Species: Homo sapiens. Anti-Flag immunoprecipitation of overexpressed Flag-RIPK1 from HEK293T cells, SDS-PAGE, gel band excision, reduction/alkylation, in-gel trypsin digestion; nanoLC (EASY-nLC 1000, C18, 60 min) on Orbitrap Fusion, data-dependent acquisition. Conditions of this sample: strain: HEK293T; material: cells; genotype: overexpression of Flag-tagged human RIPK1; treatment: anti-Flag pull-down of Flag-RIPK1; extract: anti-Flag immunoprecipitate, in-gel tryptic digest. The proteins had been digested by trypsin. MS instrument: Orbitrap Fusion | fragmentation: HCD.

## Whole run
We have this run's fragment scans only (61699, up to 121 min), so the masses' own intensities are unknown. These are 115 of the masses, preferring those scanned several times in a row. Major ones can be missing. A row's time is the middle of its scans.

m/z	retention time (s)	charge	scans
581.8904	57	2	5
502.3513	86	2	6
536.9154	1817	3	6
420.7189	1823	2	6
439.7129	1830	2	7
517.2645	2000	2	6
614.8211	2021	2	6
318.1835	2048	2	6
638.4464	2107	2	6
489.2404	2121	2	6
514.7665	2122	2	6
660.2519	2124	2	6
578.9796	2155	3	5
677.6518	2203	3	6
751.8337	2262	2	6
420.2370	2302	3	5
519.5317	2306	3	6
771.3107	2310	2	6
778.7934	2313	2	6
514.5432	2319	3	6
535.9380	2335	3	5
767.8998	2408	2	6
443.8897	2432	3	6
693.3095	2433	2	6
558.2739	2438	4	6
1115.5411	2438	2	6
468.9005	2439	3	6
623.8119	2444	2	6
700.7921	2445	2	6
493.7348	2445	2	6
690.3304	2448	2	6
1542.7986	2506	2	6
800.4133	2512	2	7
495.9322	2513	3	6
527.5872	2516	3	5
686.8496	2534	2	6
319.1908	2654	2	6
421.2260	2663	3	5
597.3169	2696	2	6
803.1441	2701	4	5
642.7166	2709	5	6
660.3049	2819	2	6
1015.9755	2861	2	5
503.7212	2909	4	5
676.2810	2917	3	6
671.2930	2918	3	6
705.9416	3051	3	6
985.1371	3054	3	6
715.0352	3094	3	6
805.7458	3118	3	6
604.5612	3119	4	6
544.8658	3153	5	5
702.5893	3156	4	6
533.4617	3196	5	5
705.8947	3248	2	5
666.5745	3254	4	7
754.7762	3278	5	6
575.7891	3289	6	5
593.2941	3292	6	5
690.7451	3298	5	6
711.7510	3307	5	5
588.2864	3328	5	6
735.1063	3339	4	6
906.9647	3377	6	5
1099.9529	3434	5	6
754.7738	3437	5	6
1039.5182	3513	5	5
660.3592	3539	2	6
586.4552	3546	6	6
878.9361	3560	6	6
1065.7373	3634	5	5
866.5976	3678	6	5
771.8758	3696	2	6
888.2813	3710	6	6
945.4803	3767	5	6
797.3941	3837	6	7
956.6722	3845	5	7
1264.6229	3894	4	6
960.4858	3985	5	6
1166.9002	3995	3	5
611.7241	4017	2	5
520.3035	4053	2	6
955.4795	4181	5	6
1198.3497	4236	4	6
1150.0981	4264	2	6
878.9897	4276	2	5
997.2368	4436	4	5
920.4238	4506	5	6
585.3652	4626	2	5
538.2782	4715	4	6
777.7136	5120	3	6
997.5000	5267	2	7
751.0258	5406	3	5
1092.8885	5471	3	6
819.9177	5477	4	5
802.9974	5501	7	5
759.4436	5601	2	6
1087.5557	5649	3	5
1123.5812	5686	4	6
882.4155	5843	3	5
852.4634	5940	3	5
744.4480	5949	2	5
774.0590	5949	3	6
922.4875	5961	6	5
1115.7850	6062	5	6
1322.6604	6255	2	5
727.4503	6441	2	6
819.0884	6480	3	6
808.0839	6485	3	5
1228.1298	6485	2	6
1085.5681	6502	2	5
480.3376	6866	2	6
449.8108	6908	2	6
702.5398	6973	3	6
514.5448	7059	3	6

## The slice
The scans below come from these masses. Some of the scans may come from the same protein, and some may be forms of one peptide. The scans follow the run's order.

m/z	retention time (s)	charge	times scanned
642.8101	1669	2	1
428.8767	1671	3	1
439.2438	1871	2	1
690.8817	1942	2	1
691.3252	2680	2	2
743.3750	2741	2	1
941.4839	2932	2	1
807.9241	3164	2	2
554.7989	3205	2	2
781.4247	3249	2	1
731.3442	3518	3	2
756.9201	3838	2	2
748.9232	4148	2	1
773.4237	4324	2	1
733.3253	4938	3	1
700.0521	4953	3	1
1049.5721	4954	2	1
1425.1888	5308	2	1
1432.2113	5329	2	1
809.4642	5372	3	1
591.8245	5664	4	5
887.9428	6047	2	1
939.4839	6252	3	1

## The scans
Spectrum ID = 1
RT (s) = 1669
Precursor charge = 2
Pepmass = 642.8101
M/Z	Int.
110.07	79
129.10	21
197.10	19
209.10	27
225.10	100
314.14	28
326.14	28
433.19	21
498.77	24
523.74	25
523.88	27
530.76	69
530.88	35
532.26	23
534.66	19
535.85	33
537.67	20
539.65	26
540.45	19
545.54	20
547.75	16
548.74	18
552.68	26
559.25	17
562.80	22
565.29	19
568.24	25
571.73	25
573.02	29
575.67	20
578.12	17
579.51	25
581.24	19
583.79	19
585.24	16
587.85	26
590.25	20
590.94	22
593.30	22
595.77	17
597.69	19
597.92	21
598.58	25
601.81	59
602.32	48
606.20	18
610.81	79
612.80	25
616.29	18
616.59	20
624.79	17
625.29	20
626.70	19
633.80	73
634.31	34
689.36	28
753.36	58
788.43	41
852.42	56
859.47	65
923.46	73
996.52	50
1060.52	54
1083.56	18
Fragment matches: 753.36 [y7] | 852.42 [y8] | 923.46 [y9] | 1060.52 [y10] | 530.76 [y10++] | 225.10 [b2] | 433.19 [b4] | 532.26 [b5] | 689.36 [y7-CH4SO] | 788.43 [y8-CH4SO] | 859.47 [y9-CH4SO] | 996.52 [y10-CH4SO] | 498.77 [y10-CH4SO++] | 197.10 [a2] | 610.81 [p-CH4SO++] | 633.80 [p-H2O++] | 110.07 [imm. H]
Leading candidate: HSHAVSTAAM[Oxidation]TR [fairly high]
From: Host cell factor 1 (HCFC1, P51610)

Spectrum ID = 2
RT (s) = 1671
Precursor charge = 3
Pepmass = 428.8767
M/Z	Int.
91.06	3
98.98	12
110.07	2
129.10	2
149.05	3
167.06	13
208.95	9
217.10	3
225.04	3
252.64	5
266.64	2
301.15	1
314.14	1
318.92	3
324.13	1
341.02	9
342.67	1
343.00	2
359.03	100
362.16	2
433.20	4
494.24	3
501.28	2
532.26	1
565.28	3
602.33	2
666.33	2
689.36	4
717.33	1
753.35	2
Same neutral mass as scan 1, at another charge and at about the same time. The peaks in common include scan 1's b4, b5 and y7.
Fragment matches: 494.24 [y4] | 565.28 [y5] | 666.33 [y6] | 753.35 [y7] | 362.16 [b3] | 433.20 [b4] | 217.10 [b4++] | 532.26 [b5] | 266.64 [b5++] | 501.28 [y5-CH4SO] | 689.36 [y7-CH4SO] | 301.15 [b6-H2O++] | 110.07 [imm. H]
Leading candidate: HSHAVSTAAM[Oxidation]TR [fairly high]
From: Host cell factor 1 (HCFC1, P51610)

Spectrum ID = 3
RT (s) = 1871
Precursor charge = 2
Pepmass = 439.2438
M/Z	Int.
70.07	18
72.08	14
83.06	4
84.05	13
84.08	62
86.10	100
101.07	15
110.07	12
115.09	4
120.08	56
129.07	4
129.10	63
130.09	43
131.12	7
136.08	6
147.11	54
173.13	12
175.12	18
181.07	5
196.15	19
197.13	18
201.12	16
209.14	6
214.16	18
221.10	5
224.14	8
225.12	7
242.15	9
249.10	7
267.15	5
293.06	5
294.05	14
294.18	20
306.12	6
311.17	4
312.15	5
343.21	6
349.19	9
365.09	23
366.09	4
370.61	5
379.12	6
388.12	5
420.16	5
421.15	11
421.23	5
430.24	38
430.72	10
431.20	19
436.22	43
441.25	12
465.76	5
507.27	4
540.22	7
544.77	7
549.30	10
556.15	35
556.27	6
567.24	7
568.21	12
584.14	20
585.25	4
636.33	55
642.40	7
Fragment matches: 175.12 [y1] | 349.19 [y3] | 436.22 [y4] | 549.30 [y5] | 636.33 [y6] | 242.15 [b2] | 224.14 [b2-H2O] | 225.12 [b2-NH3] | 311.17 [b3-H2O] | 312.15 [b3-NH3] | 101.07 [a1] | 214.16 [a2] | 430.24 [p-H2O++] | 84.05 [imm. Q-NH3] | 86.10 [imm. L/I]
Leading candidate: QLSLSSSR [high]
From: LIM domain-containing protein 1 (LIMD1, Q9UGP4)

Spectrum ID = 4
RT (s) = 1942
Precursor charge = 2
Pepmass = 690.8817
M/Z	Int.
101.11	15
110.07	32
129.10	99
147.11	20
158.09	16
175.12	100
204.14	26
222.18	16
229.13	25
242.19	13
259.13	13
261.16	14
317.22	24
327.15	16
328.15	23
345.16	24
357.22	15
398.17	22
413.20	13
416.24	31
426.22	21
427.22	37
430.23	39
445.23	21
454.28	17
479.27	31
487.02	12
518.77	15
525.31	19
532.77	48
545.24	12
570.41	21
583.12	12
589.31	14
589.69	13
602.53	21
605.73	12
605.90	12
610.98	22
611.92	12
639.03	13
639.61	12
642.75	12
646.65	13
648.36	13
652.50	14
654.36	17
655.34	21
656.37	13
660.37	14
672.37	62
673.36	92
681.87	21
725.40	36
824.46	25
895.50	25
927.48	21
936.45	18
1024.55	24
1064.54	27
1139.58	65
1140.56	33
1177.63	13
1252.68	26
Fragment matches: 147.11 [y1] | 204.14 [y2] | 317.22 [y3] | 454.28 [y4] | 525.31 [y5] | 654.36 [y6] | 725.40 [y7] | 824.46 [y8] | 895.50 [y9] | 1024.55 [y10] | 1139.58 [y11] | 1252.68 [y12] | 242.19 [b2] | 357.22 [b3] | 656.37 [b6] | 927.48 [b9] | 1064.54 [b10] | 532.77 [b10++] | 1177.63 [b11] | 589.31 [b11++] | 129.10 [y1-H2O] | 101.11 [a1] | 681.87 [p-H2O++] | 110.07 [imm. H]
Leading candidate: KLDEAVAEAHLGK [high]
From: Adenosylhomocysteinase (AHCY, P23526)

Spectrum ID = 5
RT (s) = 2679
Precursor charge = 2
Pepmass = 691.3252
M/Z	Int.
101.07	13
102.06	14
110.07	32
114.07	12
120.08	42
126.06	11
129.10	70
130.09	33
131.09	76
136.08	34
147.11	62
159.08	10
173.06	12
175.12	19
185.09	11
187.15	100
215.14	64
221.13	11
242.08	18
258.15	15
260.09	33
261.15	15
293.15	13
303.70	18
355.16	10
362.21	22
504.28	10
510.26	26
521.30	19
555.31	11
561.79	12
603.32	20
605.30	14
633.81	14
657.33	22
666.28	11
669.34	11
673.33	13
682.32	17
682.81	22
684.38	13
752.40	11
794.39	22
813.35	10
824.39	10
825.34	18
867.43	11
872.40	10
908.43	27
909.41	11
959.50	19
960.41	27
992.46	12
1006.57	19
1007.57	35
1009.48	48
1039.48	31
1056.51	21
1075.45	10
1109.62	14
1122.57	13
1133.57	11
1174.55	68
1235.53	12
Fragment matches: 147.11 [y1] | 510.26 [y4] | 657.33 [y5] | 794.39 [y6] | 908.43 [y7] | 1009.48 [y8] | 1122.57 [y9] | 561.79 [y9++] | 605.30 [y10++] | 633.81 [y11++] | 173.06 [b2] | 260.09 [b3] | 872.40 [b8] | 1235.53 [b11] | 129.10 [y1-H2O] | 130.09 [y1-NH3] | 258.15 [y2-H2O] | 992.46 [y8-NH3] | 242.08 [b3-H2O] | 355.16 [b4-H2O] | 682.32 [p-H2O++] | 682.81 [p-NH3++] | 102.06 [imm. E] | 110.07 [imm. H] | 120.08 [imm. F]
Leading candidate: N[Deamidated]GSLTNHFSFEK [high]
From: Trifunctional purine biosynthetic protein adenosine-3 (GART, P22102)

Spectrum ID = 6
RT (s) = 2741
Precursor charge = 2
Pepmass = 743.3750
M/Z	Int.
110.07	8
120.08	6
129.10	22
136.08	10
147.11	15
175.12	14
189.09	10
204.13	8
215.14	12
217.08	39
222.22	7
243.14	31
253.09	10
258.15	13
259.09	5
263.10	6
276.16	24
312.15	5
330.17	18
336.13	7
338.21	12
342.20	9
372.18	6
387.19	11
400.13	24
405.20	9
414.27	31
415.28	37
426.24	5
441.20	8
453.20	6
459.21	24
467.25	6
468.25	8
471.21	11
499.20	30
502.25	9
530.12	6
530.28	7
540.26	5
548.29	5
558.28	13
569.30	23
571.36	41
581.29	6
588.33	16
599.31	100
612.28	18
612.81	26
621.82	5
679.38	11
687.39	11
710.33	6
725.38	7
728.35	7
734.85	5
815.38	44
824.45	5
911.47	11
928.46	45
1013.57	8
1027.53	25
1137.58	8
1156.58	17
Fragment matches: 147.11 [y1] | 276.16 [y2] | 405.20 [y3] | 502.25 [y4] | 599.31 [y5] | 728.35 [y6] | 815.38 [y7] | 928.46 [y8] | 1027.53 [y9] | 1156.58 [y10] | 217.08 [b2] | 330.17 [b3] | 459.21 [b4] | 558.28 [b5] | 129.10 [y1-H2O] | 258.15 [y2-H2O] | 387.19 [y3-H2O] | 581.29 [y5-H2O] | 710.33 [y6-H2O] | 312.15 [b3-H2O] | 441.20 [b4-H2O] | 540.26 [b5-H2O] | 189.09 [a2] | 530.28 [a5] | 215.14 [int EI-CO] | 243.14 [int EI] | 259.09 [int EE] | 342.20 [int IEV] | 372.18 [int EIE]
Leading candidate: SEIEVISEPPEEK [high]
From: SLIT-ROBO Rho GTPase-activating protein 2 (SRGAP2, O75044)
Probable second peptide in the scan: FDSPESHVGVAWR [z=2] - 175.12 [y1] | 263.10 [b2] | 588.33 [y5] | 687.39 [y6] | 824.45 [y7] | 1137.58 [y10]

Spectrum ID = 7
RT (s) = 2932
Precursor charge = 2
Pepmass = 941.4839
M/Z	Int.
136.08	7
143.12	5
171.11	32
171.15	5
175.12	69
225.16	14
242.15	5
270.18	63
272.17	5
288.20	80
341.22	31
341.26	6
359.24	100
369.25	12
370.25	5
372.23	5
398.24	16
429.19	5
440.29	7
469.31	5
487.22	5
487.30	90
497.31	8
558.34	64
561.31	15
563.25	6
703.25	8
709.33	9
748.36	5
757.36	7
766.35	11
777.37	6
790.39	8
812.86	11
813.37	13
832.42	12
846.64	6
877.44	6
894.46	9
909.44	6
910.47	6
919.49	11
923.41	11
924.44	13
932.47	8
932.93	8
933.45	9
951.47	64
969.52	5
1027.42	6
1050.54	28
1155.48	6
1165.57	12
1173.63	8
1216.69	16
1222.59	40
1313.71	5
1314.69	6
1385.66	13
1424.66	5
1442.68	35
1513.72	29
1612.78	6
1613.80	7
Fragment matches: 175.12 [y1] | 288.20 [y2] | 359.24 [y3] | 487.30 [y4] | 558.34 [y5] | 709.33 [y6] | 766.35 [y7] | 951.47 [y9] | 1050.54 [y10] | 1165.57 [y11] | 1222.59 [y12] | 1385.66 [y13] | 1442.68 [y14] | 1513.72 [y15] | 757.36 [y15++] | 1612.78 [y16] | 171.11 [b2] | 270.18 [b3] | 369.25 [b4] | 440.29 [b5] | 497.31 [b6] | 832.42 [b9] | 1173.63 [b13] | 1424.66 [y14-H2O] | 748.36 [y15-H2O++] | 143.12 [a2] | 341.26 [a4] | 932.47 [p-H2O++] | 341.22 [int AVVA] | 136.08 [imm. Y]
Leading candidate: VAVVAGYGDVGKGC[Trioxidation]AQALR [fairly high]
From: Adenosylhomocysteinase (AHCY, P23526)

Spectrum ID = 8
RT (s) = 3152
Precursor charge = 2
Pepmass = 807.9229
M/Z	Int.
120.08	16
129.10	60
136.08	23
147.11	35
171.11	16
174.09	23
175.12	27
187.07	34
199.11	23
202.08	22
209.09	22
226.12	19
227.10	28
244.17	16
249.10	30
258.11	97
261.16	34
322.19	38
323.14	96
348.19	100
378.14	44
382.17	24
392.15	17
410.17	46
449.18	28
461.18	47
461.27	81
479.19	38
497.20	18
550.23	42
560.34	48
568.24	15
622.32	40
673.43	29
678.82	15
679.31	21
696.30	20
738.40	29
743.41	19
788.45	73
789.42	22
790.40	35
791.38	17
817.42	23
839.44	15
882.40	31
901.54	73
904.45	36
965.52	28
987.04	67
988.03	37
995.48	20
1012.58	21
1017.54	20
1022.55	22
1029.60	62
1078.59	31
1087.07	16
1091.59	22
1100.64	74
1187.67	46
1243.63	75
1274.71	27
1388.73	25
Fragment matches: 147.11 [y1] | 261.16 [y2] | 348.19 [y3] | 461.27 [y4] | 560.34 [y5] | 673.43 [y6] | 788.45 [y7] | 901.54 [y8] | 1029.60 [y9] | 1100.64 [y10] | 1187.67 [y11] | 1274.71 [y12] | 227.10 [b2] | 129.10 [y1-H2O] | 209.09 [b2-H2O] | 323.14 [b3-H2O] | 410.17 [b4-H2O] | 497.20 [b5-H2O] | 568.24 [b6-H2O] | 696.30 [b7-H2O] | 199.11 [a2] | 174.09 [int NS-CO] | 202.08 [int NS]
Leading candidate: EPNSSAQIDIVISNK [high]
From: Trifunctional purine biosynthetic protein adenosine-3 (GART, P22102)

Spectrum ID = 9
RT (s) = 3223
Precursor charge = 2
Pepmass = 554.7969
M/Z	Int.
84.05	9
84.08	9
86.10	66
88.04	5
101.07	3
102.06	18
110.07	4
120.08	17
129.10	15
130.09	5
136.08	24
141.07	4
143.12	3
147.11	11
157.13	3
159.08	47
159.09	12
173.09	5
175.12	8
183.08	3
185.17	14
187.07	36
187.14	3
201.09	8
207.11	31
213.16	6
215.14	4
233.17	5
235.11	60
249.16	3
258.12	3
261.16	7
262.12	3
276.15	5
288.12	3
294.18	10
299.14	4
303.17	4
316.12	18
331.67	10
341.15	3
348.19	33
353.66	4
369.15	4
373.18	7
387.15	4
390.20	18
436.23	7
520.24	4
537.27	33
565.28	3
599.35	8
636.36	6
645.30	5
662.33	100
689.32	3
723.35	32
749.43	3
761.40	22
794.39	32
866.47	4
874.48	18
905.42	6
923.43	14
Fragment matches: 175.12 [y1] | 436.23 [y3] | 565.28 [y4] | 662.33 [y5] | 331.67 [y5++] | 761.40 [y6] | 874.48 [y7] | 235.11 [b2] | 348.19 [b3] | 645.30 [y5-NH3] | 207.11 [a2] | 185.17 [int LV-CO] | 213.16 [int LV] | 262.12 [int NF] | 341.15 [int PEN] | 84.05 [imm. E-H2O] | 86.10 [imm. L/I] | 102.06 [imm. E] | 120.08 [imm. F] | 136.08 [imm. Y]
Leading candidate: AYLVPENFR [high]
From: E3 ubiquitin-protein ligase ZNF598 (ZNF598, Q86UK7)

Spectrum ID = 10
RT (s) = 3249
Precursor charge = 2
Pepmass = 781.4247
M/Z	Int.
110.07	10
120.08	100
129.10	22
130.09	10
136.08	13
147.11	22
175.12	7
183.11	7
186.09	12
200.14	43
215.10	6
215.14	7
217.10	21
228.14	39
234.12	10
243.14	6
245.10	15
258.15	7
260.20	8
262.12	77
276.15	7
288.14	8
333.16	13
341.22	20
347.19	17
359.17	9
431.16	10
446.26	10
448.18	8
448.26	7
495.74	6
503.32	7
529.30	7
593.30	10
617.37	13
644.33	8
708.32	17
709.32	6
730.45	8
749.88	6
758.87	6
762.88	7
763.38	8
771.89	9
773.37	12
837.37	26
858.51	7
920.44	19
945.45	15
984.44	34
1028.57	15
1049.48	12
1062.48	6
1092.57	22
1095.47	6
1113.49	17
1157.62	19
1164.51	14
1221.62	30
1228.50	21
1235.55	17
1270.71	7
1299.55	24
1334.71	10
Fragment matches: 147.11 [y1] | 260.20 [y2] | 503.32 [y5] | 730.45 [y7] | 858.51 [y8] | 1092.57 [y10] | 1221.62 [y11] | 1334.71 [y12] | 228.14 [b2] | 341.22 [b3] | 129.10 [y1-H2O] | 130.09 [y1-NH3] | 1028.57 [y10-CH4SO] | 1157.62 [y11-CH4SO] | 1270.71 [y12-CH4SO] | 200.14 [a2]
Leading candidate: NLIESM[Oxidation]QINGSVLK [high]
From: Trifunctional purine biosynthetic protein adenosine-3 (GART, P22102)
Probable second peptide in the scan: FNADEFEDM[Oxidation]VAEK [z=2] - 262.12 [b2] | 276.15 [y2] | 333.16 [b3] | 347.19 [y3] | 446.26 [y4] | 448.18 [b4] | 593.30 [y5] | 708.32 [y6] | 837.37 [y7] | 984.44 [y8] | 1113.49 [y9] | 1299.55 [y11]

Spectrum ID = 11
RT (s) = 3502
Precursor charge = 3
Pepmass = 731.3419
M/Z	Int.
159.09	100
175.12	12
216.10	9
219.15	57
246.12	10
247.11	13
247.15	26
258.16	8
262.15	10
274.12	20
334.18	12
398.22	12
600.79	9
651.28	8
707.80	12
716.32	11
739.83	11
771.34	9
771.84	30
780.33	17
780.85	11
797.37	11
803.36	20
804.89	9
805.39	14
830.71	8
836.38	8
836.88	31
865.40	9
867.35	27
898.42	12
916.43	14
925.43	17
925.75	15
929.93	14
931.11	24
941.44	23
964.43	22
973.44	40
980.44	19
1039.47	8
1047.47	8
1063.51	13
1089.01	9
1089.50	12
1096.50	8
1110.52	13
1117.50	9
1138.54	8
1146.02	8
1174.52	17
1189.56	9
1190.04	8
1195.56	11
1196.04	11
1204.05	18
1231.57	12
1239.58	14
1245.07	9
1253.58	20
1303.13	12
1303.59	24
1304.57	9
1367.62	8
Fragment matches: 175.12 [y1] | 651.28 [y5] | 867.35 [y7] | 980.44 [y8] | 1117.50 [y9] | 1174.52 [y10] | 716.32 [y12++] | 836.88 [y14++] | 929.93 [y15++] | 973.44 [y16++] | 247.15 [b2] | 334.18 [b3] | 1110.52 [y10-CH4SO] | 1367.62 [y12-CH4SO] | 707.80 [y12-NH3++] | 771.34 [y13-H2O++] | 771.84 [y13-NH3++] | 804.89 [y14-CH4SO++] | 941.44 [y16-CH4SO++] | 964.43 [y16-H2O++] | 1195.56 [b10-NH3] | 219.15 [a2] | 246.12 [int SW-CO] | 274.12 [int SW] | 159.09 [imm. W] | 805.39 [y14-CH4SO++ M+1]
Leading candidate: VFSWLQQEGHLSEEEM[Oxidation]AR [high]
From: Trifunctional purine biosynthetic protein adenosine-3 (GART, P22102)

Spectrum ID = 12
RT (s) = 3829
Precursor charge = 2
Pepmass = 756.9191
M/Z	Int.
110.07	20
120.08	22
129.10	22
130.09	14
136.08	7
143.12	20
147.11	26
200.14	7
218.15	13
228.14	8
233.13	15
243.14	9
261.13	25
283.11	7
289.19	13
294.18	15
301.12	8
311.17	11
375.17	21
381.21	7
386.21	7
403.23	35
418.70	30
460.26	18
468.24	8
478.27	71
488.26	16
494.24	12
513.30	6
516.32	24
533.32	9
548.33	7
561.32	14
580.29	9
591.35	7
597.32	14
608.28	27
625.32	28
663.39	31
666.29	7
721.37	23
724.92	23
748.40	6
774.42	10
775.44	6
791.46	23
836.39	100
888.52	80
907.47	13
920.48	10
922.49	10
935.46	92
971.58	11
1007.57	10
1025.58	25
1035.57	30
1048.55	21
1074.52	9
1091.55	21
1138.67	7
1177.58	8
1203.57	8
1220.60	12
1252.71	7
Fragment matches: 147.11 [y1] | 294.18 [y2] | 381.21 [y3] | 478.27 [y4] | 591.35 [y5] | 888.52 [y8] | 1025.58 [y9] | 513.30 [y9++] | 1138.67 [y10] | 1252.71 [y11] | 261.13 [b2] | 375.17 [b3] | 488.26 [b4] | 625.32 [b5] | 922.49 [b8] | 1035.57 [b9] | 129.10 [y1-H2O] | 130.09 [y1-NH3] | 460.26 [y4-H2O] | 1007.57 [y9-H2O] | 561.32 [y10-NH3++] | 311.17 [b3-CH4SO] | 971.58 [b9-CH4SO] | 233.13 [a2] | 597.32 [a5] | 724.92 [p-CH4SO++] | 200.14 [int LN-CO] | 228.14 [int LN] | 110.07 [imm. H] | 120.08 [imm. F]
Leading candidate: M[Oxidation]LNIHPSLLPSFK [high]
From: Trifunctional purine biosynthetic protein adenosine-3 (GART, P22102)

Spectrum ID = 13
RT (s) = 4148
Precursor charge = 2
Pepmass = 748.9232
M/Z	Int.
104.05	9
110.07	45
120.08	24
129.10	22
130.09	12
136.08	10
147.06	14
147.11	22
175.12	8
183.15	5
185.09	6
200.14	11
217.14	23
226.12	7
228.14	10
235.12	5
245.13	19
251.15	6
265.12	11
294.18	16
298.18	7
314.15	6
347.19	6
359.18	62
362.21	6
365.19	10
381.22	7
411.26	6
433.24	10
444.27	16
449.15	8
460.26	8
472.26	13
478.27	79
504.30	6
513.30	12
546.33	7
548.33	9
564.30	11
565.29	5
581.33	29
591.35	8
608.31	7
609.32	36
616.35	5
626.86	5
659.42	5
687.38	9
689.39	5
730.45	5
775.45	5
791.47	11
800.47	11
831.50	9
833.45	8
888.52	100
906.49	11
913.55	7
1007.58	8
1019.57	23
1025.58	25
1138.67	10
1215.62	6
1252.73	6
Relative to scan 12, the neutral mass is about 15.99 Da lighter. Shared peaks include scan 12's y3, y4, y5, y8, y9, y9++, y10 and y11. Moved by the same mass: that scan's b2 to 245.13, b3 to 359.18, b4 to 472.26, b5 to 609.32, b8 to 906.49.
Fragment matches: 147.11 [y1] | 294.18 [y2] | 381.22 [y3] | 478.27 [y4] | 591.35 [y5] | 791.47 [y7] | 888.52 [y8] | 1025.58 [y9] | 513.30 [y9++] | 1138.67 [y10] | 1252.73 [y11] | 626.86 [y11++] | 245.13 [b2] | 359.18 [b3] | 472.26 [b4] | 609.32 [b5] | 906.49 [b8] | 1019.57 [b9] | 129.10 [y1-H2O] | 130.09 [y1-NH3] | 460.26 [y4-H2O] | 1007.58 [y9-H2O] | 504.30 [y9-H2O++] | 217.14 [a2] | 444.27 [a4] | 581.33 [a5] | 185.09 [int PS] | 200.14 [int LN-CO] | 228.14 [int LN] | 235.12 [int HP] | 251.15 [int IH] | 298.18 [int PSL] | 365.19 [int NIH] | 411.26 [int PSLL] | 104.05 [imm. M] | 110.07 [imm. H] | 120.08 [imm. F]
Leading candidate: MLNIHPSLLPSFK [high]
From: Trifunctional purine biosynthetic protein adenosine-3 (GART, P22102)

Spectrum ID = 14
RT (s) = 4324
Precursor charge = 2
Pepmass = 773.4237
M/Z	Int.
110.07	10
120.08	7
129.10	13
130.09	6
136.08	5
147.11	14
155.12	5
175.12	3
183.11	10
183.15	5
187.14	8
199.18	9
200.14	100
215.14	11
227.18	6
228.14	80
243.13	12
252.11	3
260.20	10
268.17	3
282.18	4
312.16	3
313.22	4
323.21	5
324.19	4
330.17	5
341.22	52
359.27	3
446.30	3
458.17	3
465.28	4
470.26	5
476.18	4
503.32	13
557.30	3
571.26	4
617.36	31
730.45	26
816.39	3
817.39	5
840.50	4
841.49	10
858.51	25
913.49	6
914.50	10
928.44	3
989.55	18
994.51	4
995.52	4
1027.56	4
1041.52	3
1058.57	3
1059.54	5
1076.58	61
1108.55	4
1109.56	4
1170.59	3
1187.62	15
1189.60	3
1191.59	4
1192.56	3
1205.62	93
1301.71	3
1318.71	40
Compared with scan 10, this peptide measures about 16.00 Da lighter. Recurring here: scan 10's b2, b3, y1, y2, y5, y7 and y8. Moved by the same mass: scan 10's y10 to 1076.58, y11 to 1205.62, y12 to 1318.71.
Fragment matches: 147.11 [y1] | 260.20 [y2] | 359.27 [y3] | 446.30 [y4] | 503.32 [y5] | 617.36 [y6] | 730.45 [y7] | 858.51 [y8] | 989.55 [y9] | 1076.58 [y10] | 1205.62 [y11] | 1318.71 [y12] | 228.14 [b2] | 341.22 [b3] | 470.26 [b4] | 557.30 [b5] | 816.39 [b7] | 129.10 [y1-H2O] | 130.09 [y1-NH3] | 840.50 [y8-H2O] | 841.49 [y8-NH3] | 1058.57 [y10-H2O] | 1187.62 [y11-H2O] | 323.21 [b3-H2O] | 324.19 [b3-NH3] | 200.14 [a2] | 313.22 [a3] | 199.18 [int LI-CO] | 215.14 [int IE-CO] | 227.18 [int LI] | 243.13 [int IE] | 312.16 [int IES-H2O] | 330.17 [int IES] | 476.18 [int ESMQ]
Leading candidate: NLIESMQINGSVLK [high]
From: Trifunctional purine biosynthetic protein adenosine-3 (GART, P22102)

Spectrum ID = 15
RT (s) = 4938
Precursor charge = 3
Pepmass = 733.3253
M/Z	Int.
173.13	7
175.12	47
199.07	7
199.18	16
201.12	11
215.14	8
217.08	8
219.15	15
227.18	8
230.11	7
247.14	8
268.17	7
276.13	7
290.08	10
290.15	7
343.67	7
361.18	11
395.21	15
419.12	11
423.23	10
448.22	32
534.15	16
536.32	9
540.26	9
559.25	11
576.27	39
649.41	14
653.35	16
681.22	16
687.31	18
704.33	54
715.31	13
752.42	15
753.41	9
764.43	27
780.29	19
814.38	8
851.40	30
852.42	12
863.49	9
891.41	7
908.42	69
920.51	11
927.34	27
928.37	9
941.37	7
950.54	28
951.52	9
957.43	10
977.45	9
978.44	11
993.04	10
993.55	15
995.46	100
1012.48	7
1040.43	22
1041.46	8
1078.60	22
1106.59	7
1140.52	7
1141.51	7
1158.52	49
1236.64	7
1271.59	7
Fragment matches: 175.12 [y1] | 290.15 [y2] | 361.18 [y3] | 448.22 [y4] | 576.27 [y5] | 704.33 [y6] | 851.40 [y7] | 908.42 [y8] | 995.46 [y9] | 1158.52 [y10] | 1271.59 [y11] | 247.14 [b2] | 780.29 [b6] | 1040.43 [b8] | 559.25 [y5-NH3] | 687.31 [y6-NH3] | 343.67 [y6-H2O++] | 977.45 [y9-H2O] | 1140.52 [y10-H2O] | 219.15 [a2] | 276.13 [int FQ] | 290.08 [int C[Carbamidomethyl]E] | 419.12 [int C[Carbamidomethyl]EE] | 534.15 [int C[Carbamidomethyl]EED]
Leading candidate: VFC[Carbamidomethyl]EEDFLYSGFQQSADR [high]
From: LIM domain-containing protein 1 (LIMD1, Q9UGP4)
Probable second peptide in the scan: DTSSSPTTGSTVQSVDLIFTR [z=3] - 217.08 [b2] | 423.23 [y3] | 536.32 [y4] | 764.43 [y6] | 863.49 [y7] | 950.54 [y8] | 1078.60 [y9]

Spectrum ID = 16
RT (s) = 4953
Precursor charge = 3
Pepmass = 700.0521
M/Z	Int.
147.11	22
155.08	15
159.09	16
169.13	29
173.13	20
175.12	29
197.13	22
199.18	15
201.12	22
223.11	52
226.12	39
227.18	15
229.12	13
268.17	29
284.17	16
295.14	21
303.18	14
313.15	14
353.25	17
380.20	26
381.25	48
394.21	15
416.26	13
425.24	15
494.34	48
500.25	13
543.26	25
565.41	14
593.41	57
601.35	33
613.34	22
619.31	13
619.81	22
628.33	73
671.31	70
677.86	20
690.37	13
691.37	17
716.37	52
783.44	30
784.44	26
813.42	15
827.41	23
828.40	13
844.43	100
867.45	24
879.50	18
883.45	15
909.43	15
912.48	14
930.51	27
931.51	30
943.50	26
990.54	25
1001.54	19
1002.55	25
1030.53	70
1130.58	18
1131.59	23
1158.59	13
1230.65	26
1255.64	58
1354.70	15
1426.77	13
Fragment matches: 175.12 [y1] | 303.18 [y2] | 416.26 [y3] | 601.35 [y5] | 716.37 [y6] | 844.43 [y7] | 943.50 [y8] | 1030.53 [y9] | 1158.59 [y10] | 1255.64 [y11] | 628.33 [y11++] | 1354.70 [y12] | 677.86 [y12++] | 827.41 [y7-NH3] | 619.31 [y11-H2O++] | 619.81 [y11-NH3++] | 500.25 [b5-H2O] | 613.34 [b6-H2O] | 223.11 [a2] | 268.17 [int PGL] | 295.14 [int PQS-H2O] | 313.15 [int PQS] | 381.25 [int PGLL] | 494.34 [int PGLLI] | 593.41 [int PGLLIV]
Leading candidate: SYPGLLIVPQSVQDNALQR [high]
From: Myotubularin-related protein 5 (SBF1, O95248)

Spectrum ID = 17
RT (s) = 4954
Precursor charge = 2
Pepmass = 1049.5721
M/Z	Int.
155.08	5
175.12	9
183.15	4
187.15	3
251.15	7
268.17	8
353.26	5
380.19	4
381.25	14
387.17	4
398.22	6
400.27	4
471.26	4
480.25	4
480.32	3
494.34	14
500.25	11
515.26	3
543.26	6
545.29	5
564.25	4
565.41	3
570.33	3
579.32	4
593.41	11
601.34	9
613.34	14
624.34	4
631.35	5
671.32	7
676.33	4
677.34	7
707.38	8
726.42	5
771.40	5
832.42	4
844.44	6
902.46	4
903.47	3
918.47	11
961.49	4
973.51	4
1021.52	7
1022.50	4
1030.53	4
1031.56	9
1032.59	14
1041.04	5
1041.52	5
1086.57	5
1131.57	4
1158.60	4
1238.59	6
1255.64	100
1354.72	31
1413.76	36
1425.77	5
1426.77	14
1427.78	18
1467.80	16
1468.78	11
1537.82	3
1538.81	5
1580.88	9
Same neutral mass as scan 16, in a different charge state and at about the same time. The peaks in common include scan 16's y1, y5, y7, y9, y10, y11 and y12.
Fragment matches: 175.12 [y1] | 601.34 [y5] | 844.44 [y7] | 1030.53 [y9] | 1158.60 [y10] | 1255.64 [y11] | 1354.72 [y12] | 1467.80 [y13] | 1580.88 [y14] | 631.35 [b6] | 387.17 [b4-H2O] | 500.25 [b5-H2O] | 613.34 [b6-H2O] | 726.42 [b7-H2O] | 155.08 [int PG] | 268.17 [int PGL] | 381.25 [int PGLL] | 494.34 [int PGLLI] | 593.41 [int PGLLIV]
Leading candidate: SYPGLLIVPQSVQDNALQR [high]
From: Myotubularin-related protein 5 (SBF1, O95248)

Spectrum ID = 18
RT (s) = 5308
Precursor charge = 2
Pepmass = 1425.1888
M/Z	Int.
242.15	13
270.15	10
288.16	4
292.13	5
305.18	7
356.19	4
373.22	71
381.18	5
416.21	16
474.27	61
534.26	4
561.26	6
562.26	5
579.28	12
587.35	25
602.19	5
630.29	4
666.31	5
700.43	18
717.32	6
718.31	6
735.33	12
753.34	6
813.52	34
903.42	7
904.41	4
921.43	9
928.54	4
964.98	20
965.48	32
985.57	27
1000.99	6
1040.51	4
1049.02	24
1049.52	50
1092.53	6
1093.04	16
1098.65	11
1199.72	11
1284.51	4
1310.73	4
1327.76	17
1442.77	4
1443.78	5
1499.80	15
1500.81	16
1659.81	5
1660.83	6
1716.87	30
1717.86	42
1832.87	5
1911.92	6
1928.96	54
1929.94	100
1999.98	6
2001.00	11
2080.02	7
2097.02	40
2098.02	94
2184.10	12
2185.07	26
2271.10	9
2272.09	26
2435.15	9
Fragment matches: 373.22 [y3] | 474.27 [y4] | 587.35 [y5] | 700.43 [y6] | 813.52 [y7] | 928.54 [y8] | 985.57 [y9] | 1098.65 [y10] | 1199.72 [y11] | 1327.76 [y12] | 1442.77 [y13] | 1499.80 [y14] | 1716.87 [y16] | 1928.96 [y18] | 964.98 [y18++] | 1999.98 [y19] | 2097.02 [y20] | 1049.02 [y20++] | 2184.10 [y21] | 1092.53 [y21++] | 2271.10 [y22] | 288.16 [b3] | 416.21 [b4] | 579.28 [b5] | 666.31 [b6] | 753.34 [b7] | 921.43 [b9] | 356.19 [y3-NH3] | 1310.73 [y12-NH3] | 1911.92 [y18-NH3] | 2080.02 [y20-NH3] | 1040.51 [y20-NH3++] | 270.15 [b3-H2O] | 561.26 [b5-H2O] | 562.26 [b5-NH3] | 735.33 [b7-H2O] | 903.42 [b9-H2O] | 904.41 [b9-NH3] | 242.15 [int LQ] | 292.13 [int QY] | 381.18 [int PAPD] | 602.19 [int PDGC[Carbamidomethyl]GD] | 965.48 [y18++ M+1] | 1049.52 [y20++ M+1] | 1443.78 [y13 M+1] | 1500.81 [y14 M+1] | 1717.86 [y16 M+1] | 2098.02 [y20 M+1]
Leading candidate: SSLQYSSPAPDGC[Carbamidomethyl]GDQTLGDLLLTPTR [high]
From: Trifunctional purine biosynthetic protein adenosine-3 (GART, P22102)

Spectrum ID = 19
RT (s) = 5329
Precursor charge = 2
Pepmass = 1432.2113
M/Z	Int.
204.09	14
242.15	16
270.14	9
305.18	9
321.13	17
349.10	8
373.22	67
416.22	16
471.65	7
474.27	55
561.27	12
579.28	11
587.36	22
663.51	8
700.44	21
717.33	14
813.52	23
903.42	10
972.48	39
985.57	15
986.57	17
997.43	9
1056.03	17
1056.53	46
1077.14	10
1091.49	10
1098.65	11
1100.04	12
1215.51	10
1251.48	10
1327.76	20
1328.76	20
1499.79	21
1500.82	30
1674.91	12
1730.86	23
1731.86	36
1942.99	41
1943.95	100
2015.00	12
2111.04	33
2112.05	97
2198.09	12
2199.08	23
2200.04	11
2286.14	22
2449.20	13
Against scan 18, the neutral mass is about 14.05 Da heavier. The peaks in common include scan 18's y3, y4, y5, y6, y7, y9, y10 and y12. Shifted by that mass, divided by the ion's charge: that scan's y20 to 2111.04, y20++ to 1056.03.
Fragment matches: 373.22 [y3] | 474.27 [y4] | 587.36 [y5] | 700.44 [y6] | 813.52 [y7] | 985.57 [y9] | 1098.65 [y10] | 1327.76 [y12] | 1730.86 [y16] | 2111.04 [y20] | 1056.03 [y20++] | 2198.09 [y21] | 416.22 [b4] | 579.28 [b5] | 270.14 [b3-H2O] | 561.27 [b5-H2O] | 903.42 [b9-H2O] | 242.15 [int LQ] | 986.57 [y9 M+1] | 1328.76 [y12 M+1] | 1731.86 [y16 M+1] | 2199.08 [y21 M+1]
Leading candidate: SSLQYSSPAPDGC[Propionamide]GDQTLGDLLLTPTR [medium]
From: Trifunctional purine biosynthetic protein adenosine-3 (GART, P22102), if the peptide is right

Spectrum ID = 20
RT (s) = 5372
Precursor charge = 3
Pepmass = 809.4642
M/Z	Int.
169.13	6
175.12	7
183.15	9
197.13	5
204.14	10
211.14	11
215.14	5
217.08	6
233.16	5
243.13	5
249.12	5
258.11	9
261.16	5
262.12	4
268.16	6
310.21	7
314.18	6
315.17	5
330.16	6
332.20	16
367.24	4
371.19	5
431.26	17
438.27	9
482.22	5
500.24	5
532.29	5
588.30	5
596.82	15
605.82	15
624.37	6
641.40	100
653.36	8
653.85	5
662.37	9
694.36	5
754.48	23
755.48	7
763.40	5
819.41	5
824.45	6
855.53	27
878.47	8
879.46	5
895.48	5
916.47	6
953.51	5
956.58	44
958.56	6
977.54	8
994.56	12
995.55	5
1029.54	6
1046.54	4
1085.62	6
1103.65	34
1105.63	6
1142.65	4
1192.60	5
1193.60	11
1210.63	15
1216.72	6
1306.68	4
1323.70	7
Fragment matches: 204.14 [y2] | 332.20 [y3] | 431.26 [y4] | 641.40 [y6] | 754.48 [y7] | 855.53 [y8] | 956.58 [y9] | 1103.65 [y10] | 1216.72 [y11] | 258.11 [b2] | 371.19 [b3] | 500.24 [b4] | 824.45 [b7] | 895.48 [b8] | 994.56 [b9] | 1210.63 [b11] | 605.82 [b11++] | 662.37 [b12++] | 314.18 [y3-H2O] | 315.17 [y3-NH3] | 624.37 [y6-NH3] | 482.22 [b4-H2O] | 878.47 [b8-NH3] | 977.54 [b9-NH3] | 532.29 [b10-H2O++] | 1193.60 [b11-NH3] | 596.82 [b11-H2O++] | 1306.68 [b12-NH3] | 653.36 [b12-H2O++] | 653.85 [b12-NH3++] | 169.13 [int PV-CO] | 183.15 [int LP-CO] | 197.13 [int PV] | 211.14 [int LP] | 215.14 [int TL] | 217.08 [int SE] | 233.16 [int LF-CO] | 243.13 [int EI] | 249.12 [int FT] | 261.16 [int LF] | 268.16 [int PVA] | 310.21 [int PIV] | 367.24 [int PVAV] | 438.27 [int PIVQ]
Leading candidate: QEIEKPVAVSELFTTLPIVQGK [high]
From: Ribonuclease P protein subunit p30 (RPP30, P78346)

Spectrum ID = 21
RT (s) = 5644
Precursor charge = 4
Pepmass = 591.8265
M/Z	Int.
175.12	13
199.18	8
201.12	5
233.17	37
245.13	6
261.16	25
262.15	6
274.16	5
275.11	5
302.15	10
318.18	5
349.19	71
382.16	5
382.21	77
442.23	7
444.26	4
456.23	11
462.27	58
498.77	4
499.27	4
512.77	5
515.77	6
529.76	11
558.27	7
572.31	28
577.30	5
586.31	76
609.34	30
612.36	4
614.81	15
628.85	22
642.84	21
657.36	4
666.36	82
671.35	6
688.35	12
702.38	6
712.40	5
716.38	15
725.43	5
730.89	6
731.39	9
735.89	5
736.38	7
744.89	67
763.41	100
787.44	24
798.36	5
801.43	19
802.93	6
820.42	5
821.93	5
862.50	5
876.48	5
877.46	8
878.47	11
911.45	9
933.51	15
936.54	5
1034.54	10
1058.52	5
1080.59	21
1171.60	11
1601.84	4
Fragment matches: no ion series assigned
Leading candidate: none found

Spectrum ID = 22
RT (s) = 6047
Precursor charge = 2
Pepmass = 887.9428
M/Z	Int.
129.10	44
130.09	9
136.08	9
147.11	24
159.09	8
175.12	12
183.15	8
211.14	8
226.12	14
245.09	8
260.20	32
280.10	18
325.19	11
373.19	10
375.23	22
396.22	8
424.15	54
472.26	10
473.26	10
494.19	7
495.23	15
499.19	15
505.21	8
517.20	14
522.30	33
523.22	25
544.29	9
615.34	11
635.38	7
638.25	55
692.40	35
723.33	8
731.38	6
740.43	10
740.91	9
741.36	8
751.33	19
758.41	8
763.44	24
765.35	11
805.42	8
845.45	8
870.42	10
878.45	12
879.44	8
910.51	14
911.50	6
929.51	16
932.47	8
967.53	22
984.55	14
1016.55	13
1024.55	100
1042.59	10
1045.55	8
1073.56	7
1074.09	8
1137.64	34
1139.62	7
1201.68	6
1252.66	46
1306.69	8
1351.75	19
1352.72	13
Fragment matches: 147.11 [y1] | 260.20 [y2] | 375.23 [y3] | 522.30 [y4] | 635.38 [y5] | 692.40 [y6] | 763.44 [y7] | 910.51 [y8] | 967.53 [y9] | 1024.55 [y10] | 1137.64 [y11] | 1252.66 [y12] | 424.15 [b4] | 523.22 [b5] | 638.25 [b6] | 751.33 [b7] | 129.10 [y1-H2O] | 130.09 [y1-NH3] | 505.21 [b5-H2O] | 495.23 [a5] | 723.33 [a7] | 280.10 [int C[Trioxidation]K] | 494.19 [int C[Trioxidation]KVD]
Leading candidate: SGC[Trioxidation]KVDLGGFAGLFDLK [fairly high]
From: Trifunctional purine biosynthetic protein adenosine-3 (GART, P22102)

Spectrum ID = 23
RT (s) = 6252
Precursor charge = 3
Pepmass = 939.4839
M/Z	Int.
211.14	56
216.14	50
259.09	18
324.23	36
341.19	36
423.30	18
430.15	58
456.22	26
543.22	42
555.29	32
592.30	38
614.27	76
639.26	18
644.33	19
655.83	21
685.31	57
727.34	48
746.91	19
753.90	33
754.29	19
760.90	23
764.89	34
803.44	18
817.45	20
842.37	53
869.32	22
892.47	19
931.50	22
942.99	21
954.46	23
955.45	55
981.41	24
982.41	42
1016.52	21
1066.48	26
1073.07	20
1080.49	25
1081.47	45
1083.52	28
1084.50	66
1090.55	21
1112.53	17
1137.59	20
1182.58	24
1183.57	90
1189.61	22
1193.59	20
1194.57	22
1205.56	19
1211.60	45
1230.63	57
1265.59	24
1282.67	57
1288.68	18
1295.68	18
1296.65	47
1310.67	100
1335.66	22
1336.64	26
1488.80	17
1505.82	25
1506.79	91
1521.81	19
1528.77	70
Fragment matches: 456.22 [y7++] | 1193.59 [y10] | 1506.79 [y13] | 753.90 [y13++] | 1016.52 [y18++] | 1073.07 [y19++] | 1310.67 [b13] | 655.83 [b13++] | 1335.66 [b25++] | 803.44 [b16-H2O++] | 1282.67 [a13]
Leading candidate: GSPIPYGLGHHPPVTIGQPQNQHQEK [low]
From: Probable helicase with zinc finger domain (HELZ, P42694), if the peptide is right

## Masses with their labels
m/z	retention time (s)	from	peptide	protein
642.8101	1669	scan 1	HSHAVSTAAM[Oxidation]TR	HCFC1
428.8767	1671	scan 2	HSHAVSTAAM[Oxidation]TR	HCFC1
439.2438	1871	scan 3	QLSLSSSR	LIMD1
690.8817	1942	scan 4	KLDEAVAEAHLGK	AHCY
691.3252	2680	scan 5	N[Deamidated]GSLTNHFSFEK	GART
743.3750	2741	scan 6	SEIEVISEPPEEK	SRGAP2
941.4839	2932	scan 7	VAVVAGYGDVGKGC[Trioxidation]AQALR	AHCY
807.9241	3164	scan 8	EPNSSAQIDIVISNK	GART
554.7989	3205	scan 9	AYLVPENFR	ZNF598
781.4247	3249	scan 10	NLIESM[Oxidation]QINGSVLK	GART
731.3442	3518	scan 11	VFSWLQQEGHLSEEEM[Oxidation]AR	GART
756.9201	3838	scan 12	M[Oxidation]LNIHPSLLPSFK	GART
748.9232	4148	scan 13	MLNIHPSLLPSFK	GART
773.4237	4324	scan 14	NLIESMQINGSVLK	GART
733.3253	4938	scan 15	VFC[Carbamidomethyl]EEDFLYSGFQQSADR	LIMD1
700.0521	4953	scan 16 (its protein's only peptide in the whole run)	SYPGLLIVPQSVQDNALQR	SBF1 (rests on one peptide)
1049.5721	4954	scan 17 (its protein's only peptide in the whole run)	SYPGLLIVPQSVQDNALQR	SBF1 (rests on one peptide)
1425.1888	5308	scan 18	SSLQYSSPAPDGC[Carbamidomethyl]GDQTLGDLLLTPTR	GART
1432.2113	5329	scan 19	SSLQYSSPAPDGC[Propionamide]GDQTLGDLLLTPTR (uncertain)	GART, if the peptide is right
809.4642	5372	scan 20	QEIEKPVAVSELFTTLPIVQGK	RPP30
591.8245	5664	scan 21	no label	-
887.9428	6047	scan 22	SGC[Trioxidation]KVDLGGFAGLFDLK	GART
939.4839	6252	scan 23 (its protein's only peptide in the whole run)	GSPIPYGLGHHPPVTIGQPQNQHQEK (uncertain)	HELZ, if the peptide is right (rests on one peptide)

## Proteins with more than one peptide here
- Scans 3 and 15: 2 peptides of LIM domain-containing protein 1 (LIMD1, Q9UGP4). These scans cover residues 231-238 and 519-536 of its 676 residues.
- Scans 4 and 7: 2 peptides of Adenosylhomocysteinase (AHCY, P23526). These scans cover residues 215-233 and 389-401 of its 432 residues.
- Scans 5, 8, 10, 11, 12, 13, 14, 18 and 22: 7 peptides of Trifunctional purine biosynthetic protein adenosine-3 (GART, P22102). These scans cover residues 464-480, 634-660, 712-729, 780-805, 830-844 and 911-923 of its 1010 residues. Scan 19 may belong here too.